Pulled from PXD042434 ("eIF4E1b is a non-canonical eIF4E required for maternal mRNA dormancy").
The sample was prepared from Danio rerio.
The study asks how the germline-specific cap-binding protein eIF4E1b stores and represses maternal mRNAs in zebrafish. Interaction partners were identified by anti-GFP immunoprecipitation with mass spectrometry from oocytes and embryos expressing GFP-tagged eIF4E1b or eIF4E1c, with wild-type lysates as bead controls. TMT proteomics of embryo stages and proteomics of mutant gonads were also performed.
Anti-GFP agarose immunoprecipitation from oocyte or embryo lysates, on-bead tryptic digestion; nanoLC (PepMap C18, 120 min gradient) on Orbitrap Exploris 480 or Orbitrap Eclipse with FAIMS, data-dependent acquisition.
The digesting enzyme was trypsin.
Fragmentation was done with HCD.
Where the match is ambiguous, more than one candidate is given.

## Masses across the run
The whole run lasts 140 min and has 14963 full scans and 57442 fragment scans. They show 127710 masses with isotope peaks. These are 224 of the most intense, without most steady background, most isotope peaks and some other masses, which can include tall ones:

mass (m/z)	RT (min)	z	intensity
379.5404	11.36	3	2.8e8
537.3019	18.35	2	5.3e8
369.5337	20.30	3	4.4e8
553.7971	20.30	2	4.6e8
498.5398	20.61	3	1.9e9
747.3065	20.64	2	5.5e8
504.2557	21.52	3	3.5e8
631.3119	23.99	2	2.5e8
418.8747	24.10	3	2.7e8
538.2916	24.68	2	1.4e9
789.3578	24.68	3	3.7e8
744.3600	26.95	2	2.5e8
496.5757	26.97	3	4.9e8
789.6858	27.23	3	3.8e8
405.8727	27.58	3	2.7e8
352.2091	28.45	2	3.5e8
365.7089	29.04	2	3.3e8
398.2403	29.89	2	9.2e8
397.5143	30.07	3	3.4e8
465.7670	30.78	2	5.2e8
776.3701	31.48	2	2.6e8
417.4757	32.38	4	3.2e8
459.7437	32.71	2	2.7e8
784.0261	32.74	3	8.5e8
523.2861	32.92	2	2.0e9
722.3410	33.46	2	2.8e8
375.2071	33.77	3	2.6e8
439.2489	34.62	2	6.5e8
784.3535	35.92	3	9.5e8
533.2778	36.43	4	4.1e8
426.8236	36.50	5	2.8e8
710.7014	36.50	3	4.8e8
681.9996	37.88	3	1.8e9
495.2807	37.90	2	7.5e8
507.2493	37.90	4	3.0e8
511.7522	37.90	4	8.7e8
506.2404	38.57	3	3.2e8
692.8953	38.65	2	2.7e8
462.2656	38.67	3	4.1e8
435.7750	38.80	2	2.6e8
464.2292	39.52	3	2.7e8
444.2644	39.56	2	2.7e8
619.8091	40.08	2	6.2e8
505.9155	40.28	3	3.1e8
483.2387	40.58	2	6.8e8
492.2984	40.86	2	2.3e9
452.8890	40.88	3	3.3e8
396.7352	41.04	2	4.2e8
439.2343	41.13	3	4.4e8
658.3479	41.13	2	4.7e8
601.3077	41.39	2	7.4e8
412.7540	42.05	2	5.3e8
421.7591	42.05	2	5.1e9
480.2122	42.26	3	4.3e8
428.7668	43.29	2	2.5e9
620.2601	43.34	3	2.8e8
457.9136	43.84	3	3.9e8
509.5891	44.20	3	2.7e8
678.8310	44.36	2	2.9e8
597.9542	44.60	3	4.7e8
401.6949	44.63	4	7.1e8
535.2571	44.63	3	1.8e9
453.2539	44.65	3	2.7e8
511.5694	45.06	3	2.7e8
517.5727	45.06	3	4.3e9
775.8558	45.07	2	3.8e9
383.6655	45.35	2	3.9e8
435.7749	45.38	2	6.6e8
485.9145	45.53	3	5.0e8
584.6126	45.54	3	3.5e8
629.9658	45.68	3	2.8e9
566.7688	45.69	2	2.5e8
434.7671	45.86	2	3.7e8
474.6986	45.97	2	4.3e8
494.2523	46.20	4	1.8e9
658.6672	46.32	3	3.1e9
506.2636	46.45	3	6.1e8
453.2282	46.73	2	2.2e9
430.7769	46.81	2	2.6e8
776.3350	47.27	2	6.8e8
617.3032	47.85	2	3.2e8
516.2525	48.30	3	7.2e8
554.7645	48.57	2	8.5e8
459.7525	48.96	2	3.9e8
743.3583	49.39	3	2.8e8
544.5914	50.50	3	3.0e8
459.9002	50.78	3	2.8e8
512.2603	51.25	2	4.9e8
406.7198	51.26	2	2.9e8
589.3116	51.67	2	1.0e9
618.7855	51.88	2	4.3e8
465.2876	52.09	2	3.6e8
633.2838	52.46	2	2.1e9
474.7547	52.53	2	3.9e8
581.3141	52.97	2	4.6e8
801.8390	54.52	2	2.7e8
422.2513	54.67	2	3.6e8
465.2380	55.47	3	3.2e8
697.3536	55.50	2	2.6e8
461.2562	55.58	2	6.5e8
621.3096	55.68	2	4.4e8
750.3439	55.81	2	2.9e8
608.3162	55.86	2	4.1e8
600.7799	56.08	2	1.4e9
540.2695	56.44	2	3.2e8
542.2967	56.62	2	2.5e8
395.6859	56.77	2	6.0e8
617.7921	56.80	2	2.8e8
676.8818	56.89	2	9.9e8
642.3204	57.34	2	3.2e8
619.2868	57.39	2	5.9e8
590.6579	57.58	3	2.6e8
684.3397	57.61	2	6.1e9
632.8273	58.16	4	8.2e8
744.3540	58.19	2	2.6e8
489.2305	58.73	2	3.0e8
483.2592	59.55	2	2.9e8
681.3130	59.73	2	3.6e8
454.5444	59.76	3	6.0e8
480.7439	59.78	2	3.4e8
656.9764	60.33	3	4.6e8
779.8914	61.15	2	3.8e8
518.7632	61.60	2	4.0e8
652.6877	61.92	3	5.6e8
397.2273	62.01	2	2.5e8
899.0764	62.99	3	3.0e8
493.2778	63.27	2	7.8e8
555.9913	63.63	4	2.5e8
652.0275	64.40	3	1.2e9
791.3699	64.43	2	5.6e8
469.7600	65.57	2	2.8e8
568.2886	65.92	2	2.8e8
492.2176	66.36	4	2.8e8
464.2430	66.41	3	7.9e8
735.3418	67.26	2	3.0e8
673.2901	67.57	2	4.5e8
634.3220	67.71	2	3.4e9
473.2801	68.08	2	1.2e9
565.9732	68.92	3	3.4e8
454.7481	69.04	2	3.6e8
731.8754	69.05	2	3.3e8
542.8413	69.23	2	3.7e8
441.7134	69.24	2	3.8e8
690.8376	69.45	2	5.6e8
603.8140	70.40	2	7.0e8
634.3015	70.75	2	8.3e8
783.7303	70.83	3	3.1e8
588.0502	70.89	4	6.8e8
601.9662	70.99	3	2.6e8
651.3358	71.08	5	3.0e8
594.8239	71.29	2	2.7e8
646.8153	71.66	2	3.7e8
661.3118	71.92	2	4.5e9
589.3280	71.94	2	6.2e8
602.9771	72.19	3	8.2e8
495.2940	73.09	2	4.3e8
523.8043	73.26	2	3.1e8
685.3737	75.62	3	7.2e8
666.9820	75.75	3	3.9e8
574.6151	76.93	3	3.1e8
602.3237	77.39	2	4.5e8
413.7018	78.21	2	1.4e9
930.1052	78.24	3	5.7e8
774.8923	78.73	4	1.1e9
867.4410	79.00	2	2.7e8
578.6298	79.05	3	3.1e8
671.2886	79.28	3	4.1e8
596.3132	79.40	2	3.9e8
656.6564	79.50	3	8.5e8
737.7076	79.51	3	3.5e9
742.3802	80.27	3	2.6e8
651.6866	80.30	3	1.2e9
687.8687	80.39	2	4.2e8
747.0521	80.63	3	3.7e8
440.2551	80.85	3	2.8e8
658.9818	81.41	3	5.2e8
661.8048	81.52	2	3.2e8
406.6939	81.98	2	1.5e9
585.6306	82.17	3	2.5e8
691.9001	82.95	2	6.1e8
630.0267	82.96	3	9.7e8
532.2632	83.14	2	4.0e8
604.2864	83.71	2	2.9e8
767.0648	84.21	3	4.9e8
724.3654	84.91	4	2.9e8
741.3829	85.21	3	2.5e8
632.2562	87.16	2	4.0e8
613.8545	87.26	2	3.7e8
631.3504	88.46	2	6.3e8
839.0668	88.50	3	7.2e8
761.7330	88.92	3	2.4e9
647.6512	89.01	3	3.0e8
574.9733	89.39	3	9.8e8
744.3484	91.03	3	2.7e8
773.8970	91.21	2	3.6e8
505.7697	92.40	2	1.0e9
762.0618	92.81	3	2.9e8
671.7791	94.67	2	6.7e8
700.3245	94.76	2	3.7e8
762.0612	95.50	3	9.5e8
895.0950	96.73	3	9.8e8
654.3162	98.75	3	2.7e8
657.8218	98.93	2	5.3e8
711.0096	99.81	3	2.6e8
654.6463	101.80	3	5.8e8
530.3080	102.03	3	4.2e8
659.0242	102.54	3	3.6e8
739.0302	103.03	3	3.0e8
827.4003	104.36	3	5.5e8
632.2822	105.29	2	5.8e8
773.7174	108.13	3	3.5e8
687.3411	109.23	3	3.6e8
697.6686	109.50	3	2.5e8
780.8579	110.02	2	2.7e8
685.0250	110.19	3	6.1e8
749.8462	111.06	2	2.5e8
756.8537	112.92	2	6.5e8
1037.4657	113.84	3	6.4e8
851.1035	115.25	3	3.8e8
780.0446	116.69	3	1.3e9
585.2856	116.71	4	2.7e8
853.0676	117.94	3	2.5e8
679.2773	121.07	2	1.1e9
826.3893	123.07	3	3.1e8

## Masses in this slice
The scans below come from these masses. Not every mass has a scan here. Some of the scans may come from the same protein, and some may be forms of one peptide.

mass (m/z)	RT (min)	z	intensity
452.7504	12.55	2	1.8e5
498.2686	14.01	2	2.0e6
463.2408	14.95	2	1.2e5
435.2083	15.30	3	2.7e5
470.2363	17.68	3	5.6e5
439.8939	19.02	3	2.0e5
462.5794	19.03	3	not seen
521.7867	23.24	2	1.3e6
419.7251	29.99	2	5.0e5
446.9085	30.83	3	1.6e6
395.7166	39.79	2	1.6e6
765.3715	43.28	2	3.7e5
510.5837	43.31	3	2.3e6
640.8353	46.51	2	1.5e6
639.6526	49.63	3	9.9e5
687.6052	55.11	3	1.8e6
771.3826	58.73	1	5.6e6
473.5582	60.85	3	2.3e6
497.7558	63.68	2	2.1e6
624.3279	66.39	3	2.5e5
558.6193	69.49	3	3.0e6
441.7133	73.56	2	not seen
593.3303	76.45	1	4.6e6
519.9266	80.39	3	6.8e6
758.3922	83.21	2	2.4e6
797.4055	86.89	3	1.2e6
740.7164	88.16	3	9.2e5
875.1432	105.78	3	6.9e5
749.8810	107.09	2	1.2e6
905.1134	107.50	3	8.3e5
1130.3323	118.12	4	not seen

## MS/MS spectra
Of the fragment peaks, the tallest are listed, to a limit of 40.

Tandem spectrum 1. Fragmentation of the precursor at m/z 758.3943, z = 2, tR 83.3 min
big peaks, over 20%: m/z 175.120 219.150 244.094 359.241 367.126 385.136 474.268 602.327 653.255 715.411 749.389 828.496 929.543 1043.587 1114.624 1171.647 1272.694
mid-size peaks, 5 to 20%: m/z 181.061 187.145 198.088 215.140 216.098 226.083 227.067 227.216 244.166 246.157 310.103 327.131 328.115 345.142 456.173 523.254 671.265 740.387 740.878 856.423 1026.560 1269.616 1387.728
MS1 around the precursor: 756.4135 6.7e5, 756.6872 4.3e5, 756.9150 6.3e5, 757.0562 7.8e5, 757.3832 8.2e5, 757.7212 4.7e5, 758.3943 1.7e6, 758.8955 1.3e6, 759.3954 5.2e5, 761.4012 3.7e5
What each peak is: 175.120: y1 +R, 246.157: y2 +A, 359.241: y3 +I, 474.268: y4 +D, 602.327: y5 +Q, 715.411: y6 +L, 828.496: y7 +I, 929.543: y8 +T, 1043.587: y9 +N, 1114.624: y10 +A, 1171.647: y11 +G, 1272.694: y12 +T, 1387.728: y13 +D, 244.094: b2 +QD, 345.142: b3 +T, 1026.560: y9-NH3, 226.083: b2-H2O, 227.067: b2-NH3, 327.131: b3-H2O, 328.115: b3-NH3, 385.136: b4-NH3, 456.173: b5-NH3, 671.265: b7-NH3, 216.098: a2, 749.389: precursor-H2O++, 187.145: internal TI-CO, 215.140: internal TI
Putative peptide: QDTGANTILQDIAR
Probability: 0.99

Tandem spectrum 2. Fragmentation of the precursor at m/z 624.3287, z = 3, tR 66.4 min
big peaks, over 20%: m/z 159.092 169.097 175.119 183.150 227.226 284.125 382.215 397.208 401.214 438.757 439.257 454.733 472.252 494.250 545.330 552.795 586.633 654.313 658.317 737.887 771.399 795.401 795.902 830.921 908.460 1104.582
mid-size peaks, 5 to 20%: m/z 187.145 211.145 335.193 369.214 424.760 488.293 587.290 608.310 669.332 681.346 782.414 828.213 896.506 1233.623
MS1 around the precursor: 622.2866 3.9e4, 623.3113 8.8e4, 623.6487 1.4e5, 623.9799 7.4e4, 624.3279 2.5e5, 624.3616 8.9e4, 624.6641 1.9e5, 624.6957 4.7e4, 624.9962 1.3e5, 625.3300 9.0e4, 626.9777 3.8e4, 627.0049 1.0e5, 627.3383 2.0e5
What each peak is: 175.119: y1 +R, 401.214: y3 +PE, 472.252: y4 +A, 658.317: y6 +AD, 771.399: y7 +L, 908.460: y8 +H, 454.733: y8++, 1104.582: y10 +PV, 552.795: y10++, 1233.623: y11 +E, 681.346: y12++ +Q, 737.887: y13++ +L, 795.401: y14++ +D, 830.921: y15++ +A, 586.633: y16+++ +P, 211.145: b2 +LP, 397.208: b4 +AD, 608.310: y11-H2O++, 183.150: a2, 369.214: a4, 169.097: internal PA, 284.125: internal PAD, 654.313: internal PADLQE, 795.902: y14++ isotope
Putative peptide: LPADLQEPVHLADAPER
Probability: 0.99

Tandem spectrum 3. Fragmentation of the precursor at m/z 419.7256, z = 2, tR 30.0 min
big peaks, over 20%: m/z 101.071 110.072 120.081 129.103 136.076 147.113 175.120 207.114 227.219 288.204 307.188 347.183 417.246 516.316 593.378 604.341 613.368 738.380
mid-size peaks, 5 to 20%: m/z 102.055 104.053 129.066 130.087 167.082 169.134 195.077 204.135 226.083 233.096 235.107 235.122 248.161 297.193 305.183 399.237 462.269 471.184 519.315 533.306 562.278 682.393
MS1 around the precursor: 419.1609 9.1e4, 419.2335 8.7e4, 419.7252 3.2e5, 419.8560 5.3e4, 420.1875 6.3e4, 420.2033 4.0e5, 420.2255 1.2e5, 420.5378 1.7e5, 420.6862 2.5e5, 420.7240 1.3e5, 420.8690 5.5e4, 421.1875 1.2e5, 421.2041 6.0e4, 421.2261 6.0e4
What each peak is: 175.120: y1 +R, 462.269: y4 +TVS, 533.306: y5 +A, 604.341: y6 +A, 235.107: b2 +SF, 207.114: a2, 120.081: imm F
Putative peptide: SFAATVSR
Probability: 0.98

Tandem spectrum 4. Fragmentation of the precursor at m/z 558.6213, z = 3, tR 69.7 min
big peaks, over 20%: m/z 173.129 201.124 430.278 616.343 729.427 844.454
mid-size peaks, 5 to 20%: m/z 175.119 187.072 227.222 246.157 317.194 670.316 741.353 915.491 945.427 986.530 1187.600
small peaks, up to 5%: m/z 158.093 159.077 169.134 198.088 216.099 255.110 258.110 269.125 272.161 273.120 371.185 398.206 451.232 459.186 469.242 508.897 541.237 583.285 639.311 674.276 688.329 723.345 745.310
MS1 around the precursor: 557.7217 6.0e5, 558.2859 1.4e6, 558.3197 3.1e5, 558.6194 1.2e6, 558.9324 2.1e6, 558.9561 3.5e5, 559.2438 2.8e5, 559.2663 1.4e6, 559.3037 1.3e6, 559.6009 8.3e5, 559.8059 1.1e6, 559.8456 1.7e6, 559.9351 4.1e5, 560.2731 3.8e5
What each peak is: 175.119: y1 +R, 246.157: y2 +A, 317.194: y3 +A, 430.278: y4 +L, 616.343: y6 +GE, 729.427: y7 +I, 844.454: y8 +D, 915.491: y9 +A, 986.530: y10 +A, 1187.600: y13 +GGS, 201.124: b2 +SL, 272.161: b3 +A, 688.329: b9, 945.427: b12 +AAD, 158.093: y1-NH3, 398.206: b5-H2O, 469.242: b6-H2O, 583.285: b8-H2O, 670.316: b9-H2O, 741.353: b10-H2O, 173.129: a2, 159.077: internal SA, 187.072: internal AD, 198.088: internal AGS-H2O, 216.099: internal AGS, 258.110: internal AAD, 273.120: internal GSAG
Putative peptide: SLAGSAGGSAADIGELAAR
Probability: 0.99

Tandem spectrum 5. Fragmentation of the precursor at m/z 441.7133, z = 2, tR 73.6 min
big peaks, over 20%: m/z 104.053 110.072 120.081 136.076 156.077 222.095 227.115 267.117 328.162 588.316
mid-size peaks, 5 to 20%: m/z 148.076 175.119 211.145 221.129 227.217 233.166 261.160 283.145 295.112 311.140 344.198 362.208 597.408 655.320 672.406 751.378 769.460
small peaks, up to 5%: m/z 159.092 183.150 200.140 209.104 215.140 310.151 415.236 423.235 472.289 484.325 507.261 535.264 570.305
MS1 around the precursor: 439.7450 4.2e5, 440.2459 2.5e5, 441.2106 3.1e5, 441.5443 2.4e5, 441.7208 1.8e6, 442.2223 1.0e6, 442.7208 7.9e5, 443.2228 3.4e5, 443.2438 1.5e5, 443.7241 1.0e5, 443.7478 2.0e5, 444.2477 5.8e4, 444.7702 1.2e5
What each peak is: -
Putative peptide: unknown

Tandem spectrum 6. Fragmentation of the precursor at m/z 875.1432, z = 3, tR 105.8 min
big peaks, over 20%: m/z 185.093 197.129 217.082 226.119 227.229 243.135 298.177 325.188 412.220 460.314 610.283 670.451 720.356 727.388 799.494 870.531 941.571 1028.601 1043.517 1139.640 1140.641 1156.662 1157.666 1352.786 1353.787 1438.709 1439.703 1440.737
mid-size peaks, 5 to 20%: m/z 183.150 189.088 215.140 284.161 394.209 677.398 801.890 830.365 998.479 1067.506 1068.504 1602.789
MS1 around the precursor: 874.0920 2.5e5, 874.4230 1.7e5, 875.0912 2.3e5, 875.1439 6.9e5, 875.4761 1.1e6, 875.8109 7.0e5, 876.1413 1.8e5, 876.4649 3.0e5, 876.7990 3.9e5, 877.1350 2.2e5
What each peak is: 460.314: y4, 670.451: y6 +PL, 799.494: y7 +E, 870.531: y8 +A, 941.571: y9 +A, 1028.601: y10 +S, 1156.662: y11 +Q, 1352.786: y13 +PV, 217.082: b2 +SE, 998.479: b10, 1139.640: y11-NH3, 610.283: b7-H2O, 1067.506: b11-H2O, 189.088: a2, 185.093: internal PS, 197.129: internal PV, 226.119: internal AGP, 284.161: internal PSV, 298.177: internal PLS, 325.188: internal PVQ, 412.220: internal SPVQ, 1068.504: b11-H2O isotope, 1140.641: y11-NH3 isotope, 1157.666: y11 isotope, 1353.787: y13 isotope
Putative peptide: SEAGPSVEQLSVSPVQSAAEPLSLLK
Probability: 0.90

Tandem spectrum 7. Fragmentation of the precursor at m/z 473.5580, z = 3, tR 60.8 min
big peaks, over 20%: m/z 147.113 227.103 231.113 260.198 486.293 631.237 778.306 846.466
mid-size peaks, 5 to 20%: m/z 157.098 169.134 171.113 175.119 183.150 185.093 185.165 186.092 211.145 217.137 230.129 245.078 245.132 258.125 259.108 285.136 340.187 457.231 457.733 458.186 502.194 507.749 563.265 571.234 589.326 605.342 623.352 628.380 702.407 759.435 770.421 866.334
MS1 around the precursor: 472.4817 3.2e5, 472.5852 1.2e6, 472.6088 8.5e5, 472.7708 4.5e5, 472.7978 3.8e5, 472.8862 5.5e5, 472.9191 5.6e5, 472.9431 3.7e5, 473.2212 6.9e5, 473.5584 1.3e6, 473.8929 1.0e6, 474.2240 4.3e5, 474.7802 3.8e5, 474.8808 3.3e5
What each peak is: 147.113: y1 +K, 260.198: y2 +L, 486.293: y4 +PE, 623.352: y5 +H, 770.421: y6 +F, 507.749: y8++ +DE, 605.342: y5-H2O, 563.265: y9-H2O++, 258.125: b2-H2O, 259.108: b2-NH3, 502.194: b4-H2O, 631.237: b5-H2O, 778.306: b6-H2O, 458.186: b7-H2O++, 571.234: b9-H2O++, 227.103: internal PE, 245.078: internal ED, 285.136: internal FH, 340.187: internal PEL
Putative peptide: QFEDEFHPELK
Probability: 0.99

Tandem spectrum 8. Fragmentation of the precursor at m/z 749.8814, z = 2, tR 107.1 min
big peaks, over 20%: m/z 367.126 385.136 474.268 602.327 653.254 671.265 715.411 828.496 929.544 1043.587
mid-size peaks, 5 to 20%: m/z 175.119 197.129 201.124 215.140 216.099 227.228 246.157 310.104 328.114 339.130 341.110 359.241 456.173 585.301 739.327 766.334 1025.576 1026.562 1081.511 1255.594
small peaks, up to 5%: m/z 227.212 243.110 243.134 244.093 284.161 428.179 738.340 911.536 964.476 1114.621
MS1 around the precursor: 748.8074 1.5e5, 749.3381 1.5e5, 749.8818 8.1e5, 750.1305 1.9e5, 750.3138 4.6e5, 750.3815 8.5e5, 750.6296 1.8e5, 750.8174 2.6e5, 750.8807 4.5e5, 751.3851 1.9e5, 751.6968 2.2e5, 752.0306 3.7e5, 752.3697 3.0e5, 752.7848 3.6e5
Relative to scan 1, the neutral mass is about 17.03 Da lighter. Recurring here: scan 1's y3, y4, y5, y6, y7, y8, y9 and y10. Moved by the same mass: scan 1's b3 to 328.114.
What each peak is: 175.119: y1 +R, 246.157: y2 +A, 359.241: y3 +I, 474.268: y4 +D, 602.327: y5 +Q, 715.411: y6 +L, 828.496: y7 +I, 929.544: y8 +T, 1043.587: y9 +N, 1114.621: y10 +A, 328.114: b3 +[Gln->pyro-Glu]-QDT, 385.136: b4 +G, 456.173: b5 +A, 671.265: b7 +NT, 585.301: y5-NH3, 911.536: y8-H2O, 1025.576: y9-H2O, 1026.562: y9-NH3, 310.104: b3-H2O, 367.126: b4-H2O, 653.254: b7-H2O, 766.334: b8-H2O, 428.179: a5, 197.129: internal TI-H2O, 215.140: internal TI, 216.099: internal NT, 243.110: internal GAN, 244.093: internal QD
Putative peptide: [Gln->pyro-Glu]-QDTGANTILQDIAR
Probability: 0.99

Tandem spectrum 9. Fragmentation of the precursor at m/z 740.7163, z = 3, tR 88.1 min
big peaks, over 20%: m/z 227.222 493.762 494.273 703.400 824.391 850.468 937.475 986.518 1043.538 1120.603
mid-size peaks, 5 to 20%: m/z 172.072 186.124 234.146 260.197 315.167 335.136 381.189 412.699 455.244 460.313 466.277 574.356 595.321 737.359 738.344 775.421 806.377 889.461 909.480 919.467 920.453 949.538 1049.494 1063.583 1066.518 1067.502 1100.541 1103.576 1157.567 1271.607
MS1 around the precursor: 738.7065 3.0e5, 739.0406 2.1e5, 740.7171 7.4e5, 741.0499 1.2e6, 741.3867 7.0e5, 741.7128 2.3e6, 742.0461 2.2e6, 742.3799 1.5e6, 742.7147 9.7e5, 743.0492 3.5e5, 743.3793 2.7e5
What each peak is: 260.197: y2 +IK, 460.313: y4 +SL, 574.356: y5 +N, 703.400: y6 +E, 850.468: y7 +F, 949.538: y8 +V, 1063.583: y9 +N, 1120.603: y10 +G, 381.189: b4, 494.273: b5 +I, 595.321: b6 +T, 824.391: b9 +GGD, 412.699: b9++, 937.475: b10 +I, 1100.541: b11 +Y, 1157.567: b12 +G, 1271.607: b13 +N, 1103.576: y10-NH3, 806.377: b9-H2O, 919.467: b10-H2O, 466.277: a5, 909.480: a10, 172.072: internal GN, 315.167: internal NSL, 335.136: internal YGN
Putative peptide: VGSHITGGDIYGNVFENSLIK
Probability: 0.99

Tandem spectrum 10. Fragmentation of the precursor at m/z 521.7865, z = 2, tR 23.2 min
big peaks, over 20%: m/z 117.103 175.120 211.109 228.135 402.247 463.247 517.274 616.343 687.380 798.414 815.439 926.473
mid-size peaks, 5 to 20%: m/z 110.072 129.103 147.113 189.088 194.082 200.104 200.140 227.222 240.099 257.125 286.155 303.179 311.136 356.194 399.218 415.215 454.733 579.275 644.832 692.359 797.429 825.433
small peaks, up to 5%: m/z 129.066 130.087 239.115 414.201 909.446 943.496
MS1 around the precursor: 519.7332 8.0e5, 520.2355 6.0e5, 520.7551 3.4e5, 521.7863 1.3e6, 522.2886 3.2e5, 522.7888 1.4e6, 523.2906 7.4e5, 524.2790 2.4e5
What each peak is: 175.120: y1 +R, 303.179: y2 +Q, 402.247: y3 +V, 517.274: y4 +D, 616.343: y5 +V, 687.380: y6 +A, 815.439: y7 +Q, 943.496: y8 +Q, 228.135: b2 +VQ, 356.194: b3 +Q, 286.155: y2-NH3, 797.429: y7-H2O, 798.414: y7-NH3, 399.218: y7-H2O++, 926.473: y8-NH3, 463.247: y8-H2O++, 211.109: b2-NH3, 200.140: a2, 200.104: internal QA, 257.125: internal QQ, 414.201: internal QAVD
Putative peptide: VQQAVDVQR
Probability: 0.99

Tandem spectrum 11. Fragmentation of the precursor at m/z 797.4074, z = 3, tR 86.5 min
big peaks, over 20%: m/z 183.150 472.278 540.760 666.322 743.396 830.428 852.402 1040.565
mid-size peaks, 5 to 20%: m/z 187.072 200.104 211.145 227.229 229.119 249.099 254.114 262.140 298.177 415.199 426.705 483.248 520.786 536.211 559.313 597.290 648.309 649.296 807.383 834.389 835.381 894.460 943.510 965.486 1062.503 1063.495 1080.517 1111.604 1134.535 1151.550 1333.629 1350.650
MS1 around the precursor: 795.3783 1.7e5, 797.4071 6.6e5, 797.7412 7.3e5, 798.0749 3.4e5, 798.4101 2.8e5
What each peak is: 262.140: y2 +DK, 472.278: y4 +PL, 559.313: y5 +S, 743.396: y7 +PS, 830.428: y8 +S, 943.510: y9 +L, 1040.565: y10 +P, 520.786: y10++, 1111.604: y11 +A, 666.322: b6, 852.402: b7 +W, 426.705: b7++, 965.486: b8 +L, 483.248: b8++, 1080.517: b9 +D, 540.760: b9++, 1151.550: b10 +A, 1350.650: b12 +QA, 249.099: b2-NH3, 536.211: b5-NH3, 648.309: b6-H2O, 649.296: b6-NH3, 834.389: b7-H2O, 835.381: b7-NH3, 1062.503: b9-H2O, 1063.495: b9-NH3, 1333.629: b12-NH3, 183.150: internal PL-CO, 187.072: internal DA, 200.104: internal AQ, 211.145: internal PL, 229.119: internal LD, 298.177: internal PLS, 415.199: internal WLD, 597.290: internal PSSPLD
Putative peptide: QHGTELWLDAQAPLSPSSPLDK
Probability: 0.99

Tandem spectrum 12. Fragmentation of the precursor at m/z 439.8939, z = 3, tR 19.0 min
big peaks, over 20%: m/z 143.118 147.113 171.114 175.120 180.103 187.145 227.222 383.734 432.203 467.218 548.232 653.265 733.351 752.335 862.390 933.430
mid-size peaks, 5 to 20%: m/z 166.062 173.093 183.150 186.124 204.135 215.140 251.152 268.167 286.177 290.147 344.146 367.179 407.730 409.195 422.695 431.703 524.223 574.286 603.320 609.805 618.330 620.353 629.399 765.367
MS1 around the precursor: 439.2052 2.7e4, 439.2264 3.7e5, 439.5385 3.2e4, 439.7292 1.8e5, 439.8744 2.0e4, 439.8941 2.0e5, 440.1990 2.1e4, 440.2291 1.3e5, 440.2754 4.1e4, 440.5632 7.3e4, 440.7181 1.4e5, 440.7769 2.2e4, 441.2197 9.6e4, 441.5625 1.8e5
What each peak is: 175.120: y1 +R, 290.147: y2 +D, 548.232: y4 +EE, 733.351: y6 +GK, 367.179: y6++, 862.390: y7 +E, 431.703: y7++, 933.430: y8 +A, 467.218: y8++, 574.286: y10++ +TI, 609.805: y11++ +A, 171.114: b2 +VA, 422.695: y7-H2O++, 143.118: a2, 173.093: internal AT, 186.124: internal GK, 187.145: internal TI-CO, 215.140: internal TI, 268.167: internal ATI-H2O, 286.177: internal ATI
Putative peptide: VATIAEGKEEDR
Probability: 0.99
Looks chimeric with: KVEDMMK (2+, m/z 440.72): 147.113: y1, 409.195: y3, 524.223: y4, 653.265: y5, 752.335: y6

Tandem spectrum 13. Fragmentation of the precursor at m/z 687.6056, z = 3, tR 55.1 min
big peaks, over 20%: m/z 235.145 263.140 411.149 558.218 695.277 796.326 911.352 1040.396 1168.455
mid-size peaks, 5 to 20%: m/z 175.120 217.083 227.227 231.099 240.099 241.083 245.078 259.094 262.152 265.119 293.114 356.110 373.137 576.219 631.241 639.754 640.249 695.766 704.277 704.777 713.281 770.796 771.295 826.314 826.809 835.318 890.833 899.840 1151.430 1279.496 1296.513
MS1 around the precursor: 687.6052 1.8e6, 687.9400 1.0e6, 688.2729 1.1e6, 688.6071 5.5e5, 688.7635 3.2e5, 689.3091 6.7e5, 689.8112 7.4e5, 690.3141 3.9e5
What each peak is: 175.120: y1 +R, 262.152: y2 +S, 411.149: y3 +C[+45.9877], 558.218: y4 +F, 695.277: y5 +H, 796.326: y6 +T, 911.352: y7 +D, 1040.396: y8 +E, 1168.455: y9 +Q, 1296.513: y10 +Q, 713.281: y11++ +E, 770.796: y12++ +D, 835.318: y13++ +E, 899.840: y14++ +E, 263.140: b2 +VY, 1151.430: y9-NH3, 576.219: y9-NH3++, 1279.496: y10-NH3, 639.754: y10-H2O++, 640.249: y10-NH3++, 704.277: y11-H2O++, 826.314: y13-H2O++, 826.809: y13-NH3++, 890.833: y14-H2O++, 235.145: a2, 217.083: internal DT, 231.099: internal EE-CO, 241.083: internal EE-H2O, 245.078: internal ED, 259.094: internal EE, 265.119: internal YE-CO, 293.114: internal YE, 373.137: internal DEQ, 704.777: y11-H2O++ isotope, 771.295: y12++ isotope
Putative peptide: VYEEDEQQEDTHFC[+45.9877]SR
Probability: 0.90

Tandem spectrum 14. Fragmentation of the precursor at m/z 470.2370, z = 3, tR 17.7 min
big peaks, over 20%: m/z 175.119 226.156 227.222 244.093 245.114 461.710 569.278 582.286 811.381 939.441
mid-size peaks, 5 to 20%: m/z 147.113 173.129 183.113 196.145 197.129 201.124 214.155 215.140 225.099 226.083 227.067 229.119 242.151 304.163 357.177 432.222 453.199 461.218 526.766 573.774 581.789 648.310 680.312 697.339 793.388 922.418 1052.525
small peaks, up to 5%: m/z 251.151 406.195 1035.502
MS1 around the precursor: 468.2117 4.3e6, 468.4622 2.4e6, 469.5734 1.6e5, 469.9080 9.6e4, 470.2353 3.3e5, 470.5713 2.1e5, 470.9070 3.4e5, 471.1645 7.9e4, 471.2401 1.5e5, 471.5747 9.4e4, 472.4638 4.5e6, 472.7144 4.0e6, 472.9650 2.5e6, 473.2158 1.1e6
What each peak is: 175.119: y1 +R, 304.163: y2 +E, 432.222: y3 +Q, 569.278: y4 +H, 697.339: y5 +Q, 811.381: y6 +N, 406.195: y6++, 939.441: y7 +Q, 1052.525: y8 +L, 526.766: y8++, 648.310: y10++ +DQ, 229.119: b2 +LD, 357.177: b3 +Q, 680.312: y5-NH3, 922.418: y7-NH3, 461.218: y7-H2O++, 461.710: y7-NH3++, 1035.502: y8-NH3, 581.789: y9-H2O++, 582.286: y9-NH3++, 201.124: a2, 214.155: internal QL-CO, 242.151: internal QL, 244.093: internal DQ
Putative peptide: LDQLQNQHQER
Probability: 0.99

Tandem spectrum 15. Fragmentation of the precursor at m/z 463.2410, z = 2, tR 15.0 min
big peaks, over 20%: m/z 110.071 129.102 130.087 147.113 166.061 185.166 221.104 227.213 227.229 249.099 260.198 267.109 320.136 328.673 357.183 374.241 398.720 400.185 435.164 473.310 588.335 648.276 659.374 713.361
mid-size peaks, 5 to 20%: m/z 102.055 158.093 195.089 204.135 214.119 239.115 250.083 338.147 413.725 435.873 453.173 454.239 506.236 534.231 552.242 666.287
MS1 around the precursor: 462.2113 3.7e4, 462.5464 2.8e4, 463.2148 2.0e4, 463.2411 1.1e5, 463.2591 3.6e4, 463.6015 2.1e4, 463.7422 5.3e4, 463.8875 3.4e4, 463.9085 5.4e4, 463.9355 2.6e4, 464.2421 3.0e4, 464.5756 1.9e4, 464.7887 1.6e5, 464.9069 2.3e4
What each peak is: 147.113: y1 +K, 260.198: y2 +L, 374.241: y3 +N, 473.310: y4 +V, 588.335: y5 +D, 659.374: y6 +A, 398.720: y7++ +H, 267.109: b2 +EH, 338.147: b3 +A, 453.173: b4 +D, 552.242: b5 +V, 666.287: b6 +N, 129.102: y1-H2O, 130.087: y1-NH3, 249.099: b2-H2O, 320.136: b3-H2O, 435.164: b4-H2O, 534.231: b5-H2O, 648.276: b6-H2O, 102.055: a1, 239.115: a2, 454.239: precursor-H2O++, 214.119: internal VN, 400.185: internal ADVN, 110.071: imm H
Putative peptide: EHADVNLK
Probability: 0.99

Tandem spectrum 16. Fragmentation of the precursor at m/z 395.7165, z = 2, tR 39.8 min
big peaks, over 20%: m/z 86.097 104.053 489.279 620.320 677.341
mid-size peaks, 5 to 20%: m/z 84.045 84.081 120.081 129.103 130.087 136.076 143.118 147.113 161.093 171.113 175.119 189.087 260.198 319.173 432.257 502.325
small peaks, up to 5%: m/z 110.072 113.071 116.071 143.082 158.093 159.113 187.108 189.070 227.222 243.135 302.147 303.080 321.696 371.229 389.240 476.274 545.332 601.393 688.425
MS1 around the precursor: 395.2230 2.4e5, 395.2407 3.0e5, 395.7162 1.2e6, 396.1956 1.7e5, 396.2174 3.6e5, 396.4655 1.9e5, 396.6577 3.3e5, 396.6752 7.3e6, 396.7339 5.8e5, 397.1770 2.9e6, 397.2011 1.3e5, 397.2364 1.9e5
What each peak is: 175.119: y1 +R, 319.173: y3 +SG, 432.257: y4 +L, 489.279: y5 +G, 620.320: y6 +M, 677.341: y7 +G, 171.113: b2 +LG, 158.093: y1-NH3, 302.147: y3-NH3, 143.118: a2, 189.070: internal GM, 86.097: imm L/I, 104.053: imm M
Putative peptide: LGMGLSGR
Probability: 0.99
Looks chimeric with: TSVIELK (2+, m/z 395.24): 147.113: y1, 189.087: b2, 260.198: y2, 389.240: y3, 502.325: y4, 601.393: y5, 688.425: y6

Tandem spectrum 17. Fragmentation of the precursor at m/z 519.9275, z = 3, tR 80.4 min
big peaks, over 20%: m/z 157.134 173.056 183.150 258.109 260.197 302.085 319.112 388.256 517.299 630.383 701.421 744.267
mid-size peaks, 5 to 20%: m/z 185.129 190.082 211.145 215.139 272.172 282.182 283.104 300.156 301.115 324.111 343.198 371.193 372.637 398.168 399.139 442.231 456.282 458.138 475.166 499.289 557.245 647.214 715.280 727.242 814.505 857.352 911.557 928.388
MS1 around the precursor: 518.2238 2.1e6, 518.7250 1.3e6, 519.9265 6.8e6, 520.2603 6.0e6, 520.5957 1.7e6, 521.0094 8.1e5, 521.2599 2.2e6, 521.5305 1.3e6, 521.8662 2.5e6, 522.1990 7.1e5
What each peak is: -
Putative peptide: not identified

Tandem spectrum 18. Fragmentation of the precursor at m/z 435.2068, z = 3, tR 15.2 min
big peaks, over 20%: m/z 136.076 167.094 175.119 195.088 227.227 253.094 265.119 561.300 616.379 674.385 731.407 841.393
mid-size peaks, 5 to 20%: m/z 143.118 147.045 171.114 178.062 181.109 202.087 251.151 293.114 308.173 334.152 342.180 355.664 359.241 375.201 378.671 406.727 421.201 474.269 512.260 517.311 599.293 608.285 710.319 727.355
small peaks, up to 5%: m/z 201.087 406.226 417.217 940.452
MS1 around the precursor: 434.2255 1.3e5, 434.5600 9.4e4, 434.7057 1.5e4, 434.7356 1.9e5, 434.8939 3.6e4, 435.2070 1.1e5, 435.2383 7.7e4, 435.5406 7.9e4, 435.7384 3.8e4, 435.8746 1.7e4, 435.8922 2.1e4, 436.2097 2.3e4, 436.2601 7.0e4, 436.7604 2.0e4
What each peak is: 175.119: y1 +R, 375.201: y3 +AE, 512.260: y4 +H, 599.293: y5 +S, 727.355: y6 +Q, 841.393: y7 +N, 421.201: y7++, 940.452: y8 +V, 293.114: b2 +YE, 710.319: y6-NH3, 355.664: y6-NH3++, 265.119: a2, 342.180: internal VNQ, 136.076: imm Y
Putative peptide: YEAVNQSHAER
Probability: 0.99

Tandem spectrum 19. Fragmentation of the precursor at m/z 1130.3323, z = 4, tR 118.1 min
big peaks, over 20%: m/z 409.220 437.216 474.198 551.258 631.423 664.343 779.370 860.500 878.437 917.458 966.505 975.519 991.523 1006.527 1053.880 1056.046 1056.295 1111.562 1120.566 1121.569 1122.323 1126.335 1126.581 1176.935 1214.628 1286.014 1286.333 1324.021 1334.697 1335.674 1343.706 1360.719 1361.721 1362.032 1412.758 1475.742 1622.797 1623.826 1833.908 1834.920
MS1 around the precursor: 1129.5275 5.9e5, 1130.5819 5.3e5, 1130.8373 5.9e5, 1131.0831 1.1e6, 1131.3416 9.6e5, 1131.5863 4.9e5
What each peak is: -
Putative peptide: no peptide assigned

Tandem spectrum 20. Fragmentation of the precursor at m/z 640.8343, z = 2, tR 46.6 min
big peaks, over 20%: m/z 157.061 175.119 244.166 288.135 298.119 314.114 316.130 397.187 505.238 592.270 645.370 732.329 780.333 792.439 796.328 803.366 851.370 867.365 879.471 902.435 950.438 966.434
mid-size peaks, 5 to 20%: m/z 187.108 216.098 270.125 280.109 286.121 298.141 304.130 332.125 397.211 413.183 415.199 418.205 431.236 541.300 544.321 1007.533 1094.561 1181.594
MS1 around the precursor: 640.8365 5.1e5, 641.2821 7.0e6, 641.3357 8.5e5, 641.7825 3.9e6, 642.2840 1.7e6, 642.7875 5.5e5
What each peak is: 175.119: y1 +R, 431.236: y3 +QQ, 544.321: y4 +L, 645.370: y5 +T, 792.439: y6 +F, 879.471: y7 +S, 1007.533: y8 +Q, 1094.561: y9 +S, 1181.594: y10 +S, 187.108: b2 +VS
Putative peptide: VSSQSFTLQQR
Probability: 0.99

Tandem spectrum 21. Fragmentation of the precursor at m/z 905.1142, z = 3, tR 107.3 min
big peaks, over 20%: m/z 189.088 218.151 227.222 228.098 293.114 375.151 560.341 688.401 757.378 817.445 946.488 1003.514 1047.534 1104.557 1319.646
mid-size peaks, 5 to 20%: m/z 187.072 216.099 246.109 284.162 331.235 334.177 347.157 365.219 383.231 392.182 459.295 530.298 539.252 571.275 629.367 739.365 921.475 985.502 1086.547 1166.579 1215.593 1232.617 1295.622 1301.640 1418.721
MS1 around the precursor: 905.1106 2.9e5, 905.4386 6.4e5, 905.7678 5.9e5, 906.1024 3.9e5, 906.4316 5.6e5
What each peak is: 218.151: y2 +AK, 331.235: y3 +L, 459.295: y4 +Q, 560.341: y5 +T, 688.401: y6 +Q, 817.445: y7 +E, 946.488: y8 +E, 1047.534: y9 +T, 1104.557: y10 +G, 1232.617: y11 +Q, 1319.646: y12 +S, 1418.721: y13 +V, 189.088: b2 +ST, 246.109: b3 +G, 375.151: b4 +E, 571.275: b6 +PV, 757.378: b8 +SV, 1003.514: b10 +FV, 1166.579: b11 +Y, 1295.622: b12 +E, 1086.547: y10-H2O, 1215.593: y11-NH3, 1301.640: y12-H2O, 228.098: b3-H2O, 739.365: b8-H2O, 985.502: b10-H2O, 347.157: a4, 187.072: internal GE, 216.099: internal SQ, 284.162: internal PVS, 293.114: internal YE, 334.177: internal SVF, 383.231: internal PVSV, 392.182: internal VYE, 530.298: internal PVSVF, 539.252: internal FVYE, 629.367: internal PVSVFV
Putative peptide: STGEPVSVFVYEVSQGTEEQTQLAK
Probability: 0.99

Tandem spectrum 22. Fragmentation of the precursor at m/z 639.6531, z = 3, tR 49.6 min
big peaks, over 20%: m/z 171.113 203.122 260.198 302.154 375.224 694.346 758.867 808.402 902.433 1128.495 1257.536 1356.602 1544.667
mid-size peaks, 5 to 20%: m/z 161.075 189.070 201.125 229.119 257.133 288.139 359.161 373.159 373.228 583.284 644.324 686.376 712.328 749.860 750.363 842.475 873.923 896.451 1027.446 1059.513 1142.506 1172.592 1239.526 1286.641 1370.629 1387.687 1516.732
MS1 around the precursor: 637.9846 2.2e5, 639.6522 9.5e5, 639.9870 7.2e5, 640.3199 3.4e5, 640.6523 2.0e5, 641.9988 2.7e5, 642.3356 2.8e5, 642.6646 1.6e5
What each peak is: 260.198: y2 +IK, 375.224: y3 +D, 686.376: y6 +PVD, 842.475: y7 +R, 1172.592: y10 +SQD, 1286.641: y11 +N, 1387.687: y12 +T, 694.346: y12++, 1516.732: y13 +E, 758.867: y13++, 808.402: y14++ +V, 873.923: y15++ +M, 902.433: y16++ +G, 171.113: b2 +IG, 302.154: b3 +M, 749.860: y13-H2O++, 161.075: internal GM-CO, 189.070: internal GM, 201.125: internal VE-CO, 229.119: internal VE, 288.139: internal GMV, 750.363: y13-H2O++ isotope
Putative peptide: IGMVETNSQDRPVDDIK
Probability: 0.99

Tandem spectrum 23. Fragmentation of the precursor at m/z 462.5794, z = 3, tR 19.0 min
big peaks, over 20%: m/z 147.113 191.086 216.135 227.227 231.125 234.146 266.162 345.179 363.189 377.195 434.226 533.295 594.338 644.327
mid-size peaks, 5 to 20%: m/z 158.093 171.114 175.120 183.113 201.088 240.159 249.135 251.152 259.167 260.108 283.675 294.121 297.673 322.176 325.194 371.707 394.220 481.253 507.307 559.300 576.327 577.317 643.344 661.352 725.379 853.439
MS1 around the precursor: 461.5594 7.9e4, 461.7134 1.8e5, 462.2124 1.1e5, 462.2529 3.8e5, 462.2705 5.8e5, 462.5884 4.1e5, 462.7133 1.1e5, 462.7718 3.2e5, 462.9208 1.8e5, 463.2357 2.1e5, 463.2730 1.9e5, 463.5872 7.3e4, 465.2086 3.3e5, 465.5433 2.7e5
What each peak is: 147.113: y1 +K, 234.146: y2 +S, 363.189: y3 +E, 434.226: y4 +A, 533.295: y5 +V, 661.352: y6 +Q, 266.162: b2 +KH, 394.220: b3 +Q, 507.307: b4 +I, 594.338: b5 +S, 297.673: b5++, 725.379: b6 +M, 853.439: b7 +Q, 216.135: y2-H2O, 345.179: y3-H2O, 643.344: y6-H2O, 644.327: y6-NH3, 322.176: y6-H2O++, 249.135: b2-NH3, 377.195: b3-NH3, 576.327: b5-H2O, 577.317: b5-NH3, 171.114: internal VA, 201.088: internal AE, 260.108: internal MQ
Putative peptide: KHQISMQVAESK
Probability: 0.99

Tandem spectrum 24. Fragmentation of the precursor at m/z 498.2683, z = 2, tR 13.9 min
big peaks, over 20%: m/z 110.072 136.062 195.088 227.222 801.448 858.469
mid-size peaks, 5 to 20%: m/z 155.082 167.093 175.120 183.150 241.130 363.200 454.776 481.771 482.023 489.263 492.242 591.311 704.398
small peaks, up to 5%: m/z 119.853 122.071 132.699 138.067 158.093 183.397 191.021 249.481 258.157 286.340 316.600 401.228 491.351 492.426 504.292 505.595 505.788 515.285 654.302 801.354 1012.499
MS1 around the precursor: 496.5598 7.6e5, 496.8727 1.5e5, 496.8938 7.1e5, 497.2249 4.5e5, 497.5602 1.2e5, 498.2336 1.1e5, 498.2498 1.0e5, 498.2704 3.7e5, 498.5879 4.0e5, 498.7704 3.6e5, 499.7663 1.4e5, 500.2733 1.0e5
What each peak is: 175.120: y1 +R, 363.200: y3 +ST, 492.242: y4 +E, 591.311: y5 +V, 704.398: y6 +I, 801.448: y7 +P, 401.228: y7++, 858.469: y8 +G, 195.088: b2 +HG, 504.292: b5 +PIV, 158.093: y1-NH3, 258.157: y2-H2O, 167.093: a2, 489.263: precursor-H2O++, 155.082: internal GP, 110.072: imm H
Putative peptide: HGPIVESTR
Probability: 0.99

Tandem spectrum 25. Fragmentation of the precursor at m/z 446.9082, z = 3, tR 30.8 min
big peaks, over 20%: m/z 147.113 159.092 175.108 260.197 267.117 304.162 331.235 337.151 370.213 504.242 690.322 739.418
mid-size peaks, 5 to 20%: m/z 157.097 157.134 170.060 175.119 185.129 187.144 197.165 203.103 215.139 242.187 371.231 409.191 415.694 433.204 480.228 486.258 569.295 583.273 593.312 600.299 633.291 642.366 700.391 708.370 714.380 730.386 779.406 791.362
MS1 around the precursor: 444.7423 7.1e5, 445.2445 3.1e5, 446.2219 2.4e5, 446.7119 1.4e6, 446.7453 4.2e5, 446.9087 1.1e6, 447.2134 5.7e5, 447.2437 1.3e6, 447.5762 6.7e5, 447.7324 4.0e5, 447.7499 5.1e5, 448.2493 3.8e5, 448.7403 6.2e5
What each peak is: -
Putative peptide: no confident match

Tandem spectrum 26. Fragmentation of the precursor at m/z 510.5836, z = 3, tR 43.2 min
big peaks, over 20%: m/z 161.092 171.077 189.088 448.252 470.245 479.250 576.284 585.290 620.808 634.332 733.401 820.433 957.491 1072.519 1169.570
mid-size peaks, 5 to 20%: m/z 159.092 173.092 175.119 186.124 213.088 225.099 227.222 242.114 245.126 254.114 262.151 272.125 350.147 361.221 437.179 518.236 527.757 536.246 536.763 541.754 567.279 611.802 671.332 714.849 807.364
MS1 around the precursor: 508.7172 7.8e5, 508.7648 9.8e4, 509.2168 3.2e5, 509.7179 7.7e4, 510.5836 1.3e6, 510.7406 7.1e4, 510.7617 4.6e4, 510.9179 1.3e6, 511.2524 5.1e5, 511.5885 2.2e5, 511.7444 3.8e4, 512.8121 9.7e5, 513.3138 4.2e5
What each peak is: 175.119: y1 +R, 262.151: y2 +S, 361.221: y3 +V, 448.252: y4 +S, 634.332: y5 +W, 733.401: y6 +V, 820.433: y7 +S, 957.491: y8 +H, 479.250: y8++, 1072.519: y9 +D, 536.763: y9++, 1169.570: y10 +P, 585.290: y10++, 620.808: y11++ +A, 671.332: y12++ +T, 714.849: y13++ +S, 189.088: b2 +TS, 541.754: b10++, 245.126: y2-NH3, 470.245: y8-H2O++, 527.757: y9-H2O++, 576.284: y10-H2O++, 611.802: y11-H2O++, 171.077: b2-H2O, 272.125: b3-H2O, 161.092: a2, 173.092: internal TA, 213.088: internal PD, 225.099: internal HS, 350.147: internal PDH, 437.179: internal PDHS, 536.246: internal PDHSV, 159.092: imm W
Putative peptide: TSTAPDHSVWSVSR
Probability: 0.99

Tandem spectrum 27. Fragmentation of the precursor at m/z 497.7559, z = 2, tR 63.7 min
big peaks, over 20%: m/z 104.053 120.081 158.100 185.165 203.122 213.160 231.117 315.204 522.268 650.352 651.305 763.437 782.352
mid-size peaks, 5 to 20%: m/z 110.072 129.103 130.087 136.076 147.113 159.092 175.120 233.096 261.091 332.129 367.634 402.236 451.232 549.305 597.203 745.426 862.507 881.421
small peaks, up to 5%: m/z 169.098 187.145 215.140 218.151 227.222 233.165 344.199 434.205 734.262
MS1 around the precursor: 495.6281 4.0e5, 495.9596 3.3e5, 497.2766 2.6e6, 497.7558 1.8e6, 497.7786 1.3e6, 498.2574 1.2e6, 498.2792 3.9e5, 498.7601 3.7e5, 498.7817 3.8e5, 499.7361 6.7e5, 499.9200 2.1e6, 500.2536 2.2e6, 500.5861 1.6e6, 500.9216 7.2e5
What each peak is: 175.120: y1 +R, 451.232: y3 +FE, 522.268: y4 +A, 651.305: y5 +E, 782.352: y6 +M, 881.421: y7 +V, 213.160: b2 +LV, 344.199: b3 +M, 434.205: y3-NH3, 185.165: a2, 203.122: internal VM-CO, 231.117: internal VM, 233.096: internal ME-CO, 261.091: internal ME, 332.129: internal MEA, 104.053: imm M, 120.081: imm F
Putative peptide: LVMEAFER
Probability: 0.99

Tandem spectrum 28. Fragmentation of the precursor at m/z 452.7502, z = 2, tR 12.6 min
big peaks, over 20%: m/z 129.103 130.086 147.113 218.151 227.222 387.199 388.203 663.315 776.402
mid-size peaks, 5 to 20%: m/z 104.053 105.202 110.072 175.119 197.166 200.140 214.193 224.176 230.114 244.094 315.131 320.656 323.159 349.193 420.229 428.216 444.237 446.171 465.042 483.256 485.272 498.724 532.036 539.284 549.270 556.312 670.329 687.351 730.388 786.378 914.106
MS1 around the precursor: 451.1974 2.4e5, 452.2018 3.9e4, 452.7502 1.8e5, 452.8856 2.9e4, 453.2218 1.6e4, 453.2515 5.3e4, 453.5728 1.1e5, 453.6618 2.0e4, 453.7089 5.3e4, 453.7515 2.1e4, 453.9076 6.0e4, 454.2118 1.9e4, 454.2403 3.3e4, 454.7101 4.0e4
What each peak is: 147.113: y1 +K, 218.151: y2 +A, 349.193: y3 +M, 420.229: y4 +A, 549.270: y5 +E, 663.315: y6 +N, 776.402: y7 +L, 485.272: b4, 556.312: b5 +A, 687.351: b6 +M, 129.103: y1-H2O, 130.086: y1-NH3, 200.140: y2-H2O, 323.159: y6-H2O++, 224.176: b2-H2O, 539.284: b5-NH3, 670.329: b6-NH3, 214.193: a2, 444.237: precursor-NH3++, 315.131: internal NEA, 428.216: internal LNEA, 446.171: internal NEAM, 104.053: imm M
Putative peptide: KLNEAMAK
Probability: 0.99

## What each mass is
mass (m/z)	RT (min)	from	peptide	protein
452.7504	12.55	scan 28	KLNEAMAK	emd
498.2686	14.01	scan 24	HGPIVESTR	emd
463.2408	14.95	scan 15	EHADVNLK	ubr4
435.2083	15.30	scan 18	YEAVNQSHAER	macf1a
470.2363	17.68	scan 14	LDQLQNQHQER	macf1a
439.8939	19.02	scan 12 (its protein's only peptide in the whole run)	VATIAEGKEEDR	nelfb (rests on one peptide)
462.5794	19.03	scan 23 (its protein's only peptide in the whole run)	KHQISMQVAESK	agpat3 (rests on one peptide)
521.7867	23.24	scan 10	VQQAVDVQR	arfgap3
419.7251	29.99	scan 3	SFAATVSR	ubr4
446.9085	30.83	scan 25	unknown	-
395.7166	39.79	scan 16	LGMGLSGR	arfgap3
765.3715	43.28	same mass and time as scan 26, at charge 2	TSTAPDHSVWSVSR	arfgap3
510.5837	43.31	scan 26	TSTAPDHSVWSVSR	arfgap3
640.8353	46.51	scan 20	VSSQSFTLQQR	arfgap3
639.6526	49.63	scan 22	IGMVETNSQDRPVDDIK	ppil1
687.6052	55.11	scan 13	VYEEDEQQEDTHFC[+45.9877]SR	arfgap3
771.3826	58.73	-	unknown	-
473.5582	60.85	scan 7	QFEDEFHPELK	ppil1
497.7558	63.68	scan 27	LVMEAFER	bckdha
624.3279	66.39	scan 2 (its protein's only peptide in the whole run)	LPADLQEPVHLADAPER	tsen54 (rests on one peptide)
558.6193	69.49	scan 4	SLAGSAGGSAADIGELAAR	eef1db
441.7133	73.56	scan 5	unknown	-
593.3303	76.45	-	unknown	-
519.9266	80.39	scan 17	unknown	-
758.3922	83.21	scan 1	QDTGANTILQDIAR	eef1db
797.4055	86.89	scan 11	QHGTELWLDAQAPLSPSSPLDK	arfgap3
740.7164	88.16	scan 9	VGSHITGGDIYGNVFENSLIK	atp6v1ab
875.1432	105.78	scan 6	SEAGPSVEQLSVSPVQSAAEPLSLLK	arfgap3
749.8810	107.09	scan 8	[Gln->pyro-Glu]-QDTGANTILQDIAR	eef1db
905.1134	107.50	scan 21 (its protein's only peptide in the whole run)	STGEPVSVFVYEVSQGTEEQTQLAK	scyl1 (rests on one peptide)
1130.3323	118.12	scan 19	unknown	-

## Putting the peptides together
- Scans 1, 4 and 8: 2 peptides of Eukaryotic translation elongation factor 1 delta b (Guanine nucleotide exchange protein) isoform X2 (eef1db, A0A8M2B7V6). These scans cover residues 318-331 and 339-357 of its 554 residues.
- Scans 3 and 15: 2 peptides of E3 ubiquitin-protein ligase UBR4 isoform X1 (ubr4, A0AC58IL79). These scans cover residues 2188-2195 and 4830-4837 of its 5240 residues.
- Scans 6, 10, 11, 13, 16, 20 and 26: 7 peptides of ADP-ribosylation factor GTPase-activating protein 3 (arfgap3, Q6TNW0). These scans cover residues 128-149, 186-211, 234-244, 257-279, 297-304 and 331-346 of its 498 residues.
- Scans 7 and 22: 2 peptides of Peptidyl-prolyl cis-trans isomerase-like 1 isoform X1 (ppil1, A0AC58JRN1). These scans cover residues 81-91 and 142-158 of its 166 residues.
- Scans 14 and 18: 2 peptides of Microtubule-actin cross-linking factor 1 isoform X1 (macf1a, A0AB32T8N6). These scans cover residues 4551-4561 and 6571-6581 of its 8252 residues.
- Scans 24 and 28: 2 peptides of Emerin (Emery-Dreifuss muscular dystrophy) (emd, E9QIK0). These scans cover residues 23-31 and 37-44 of its 182 residues.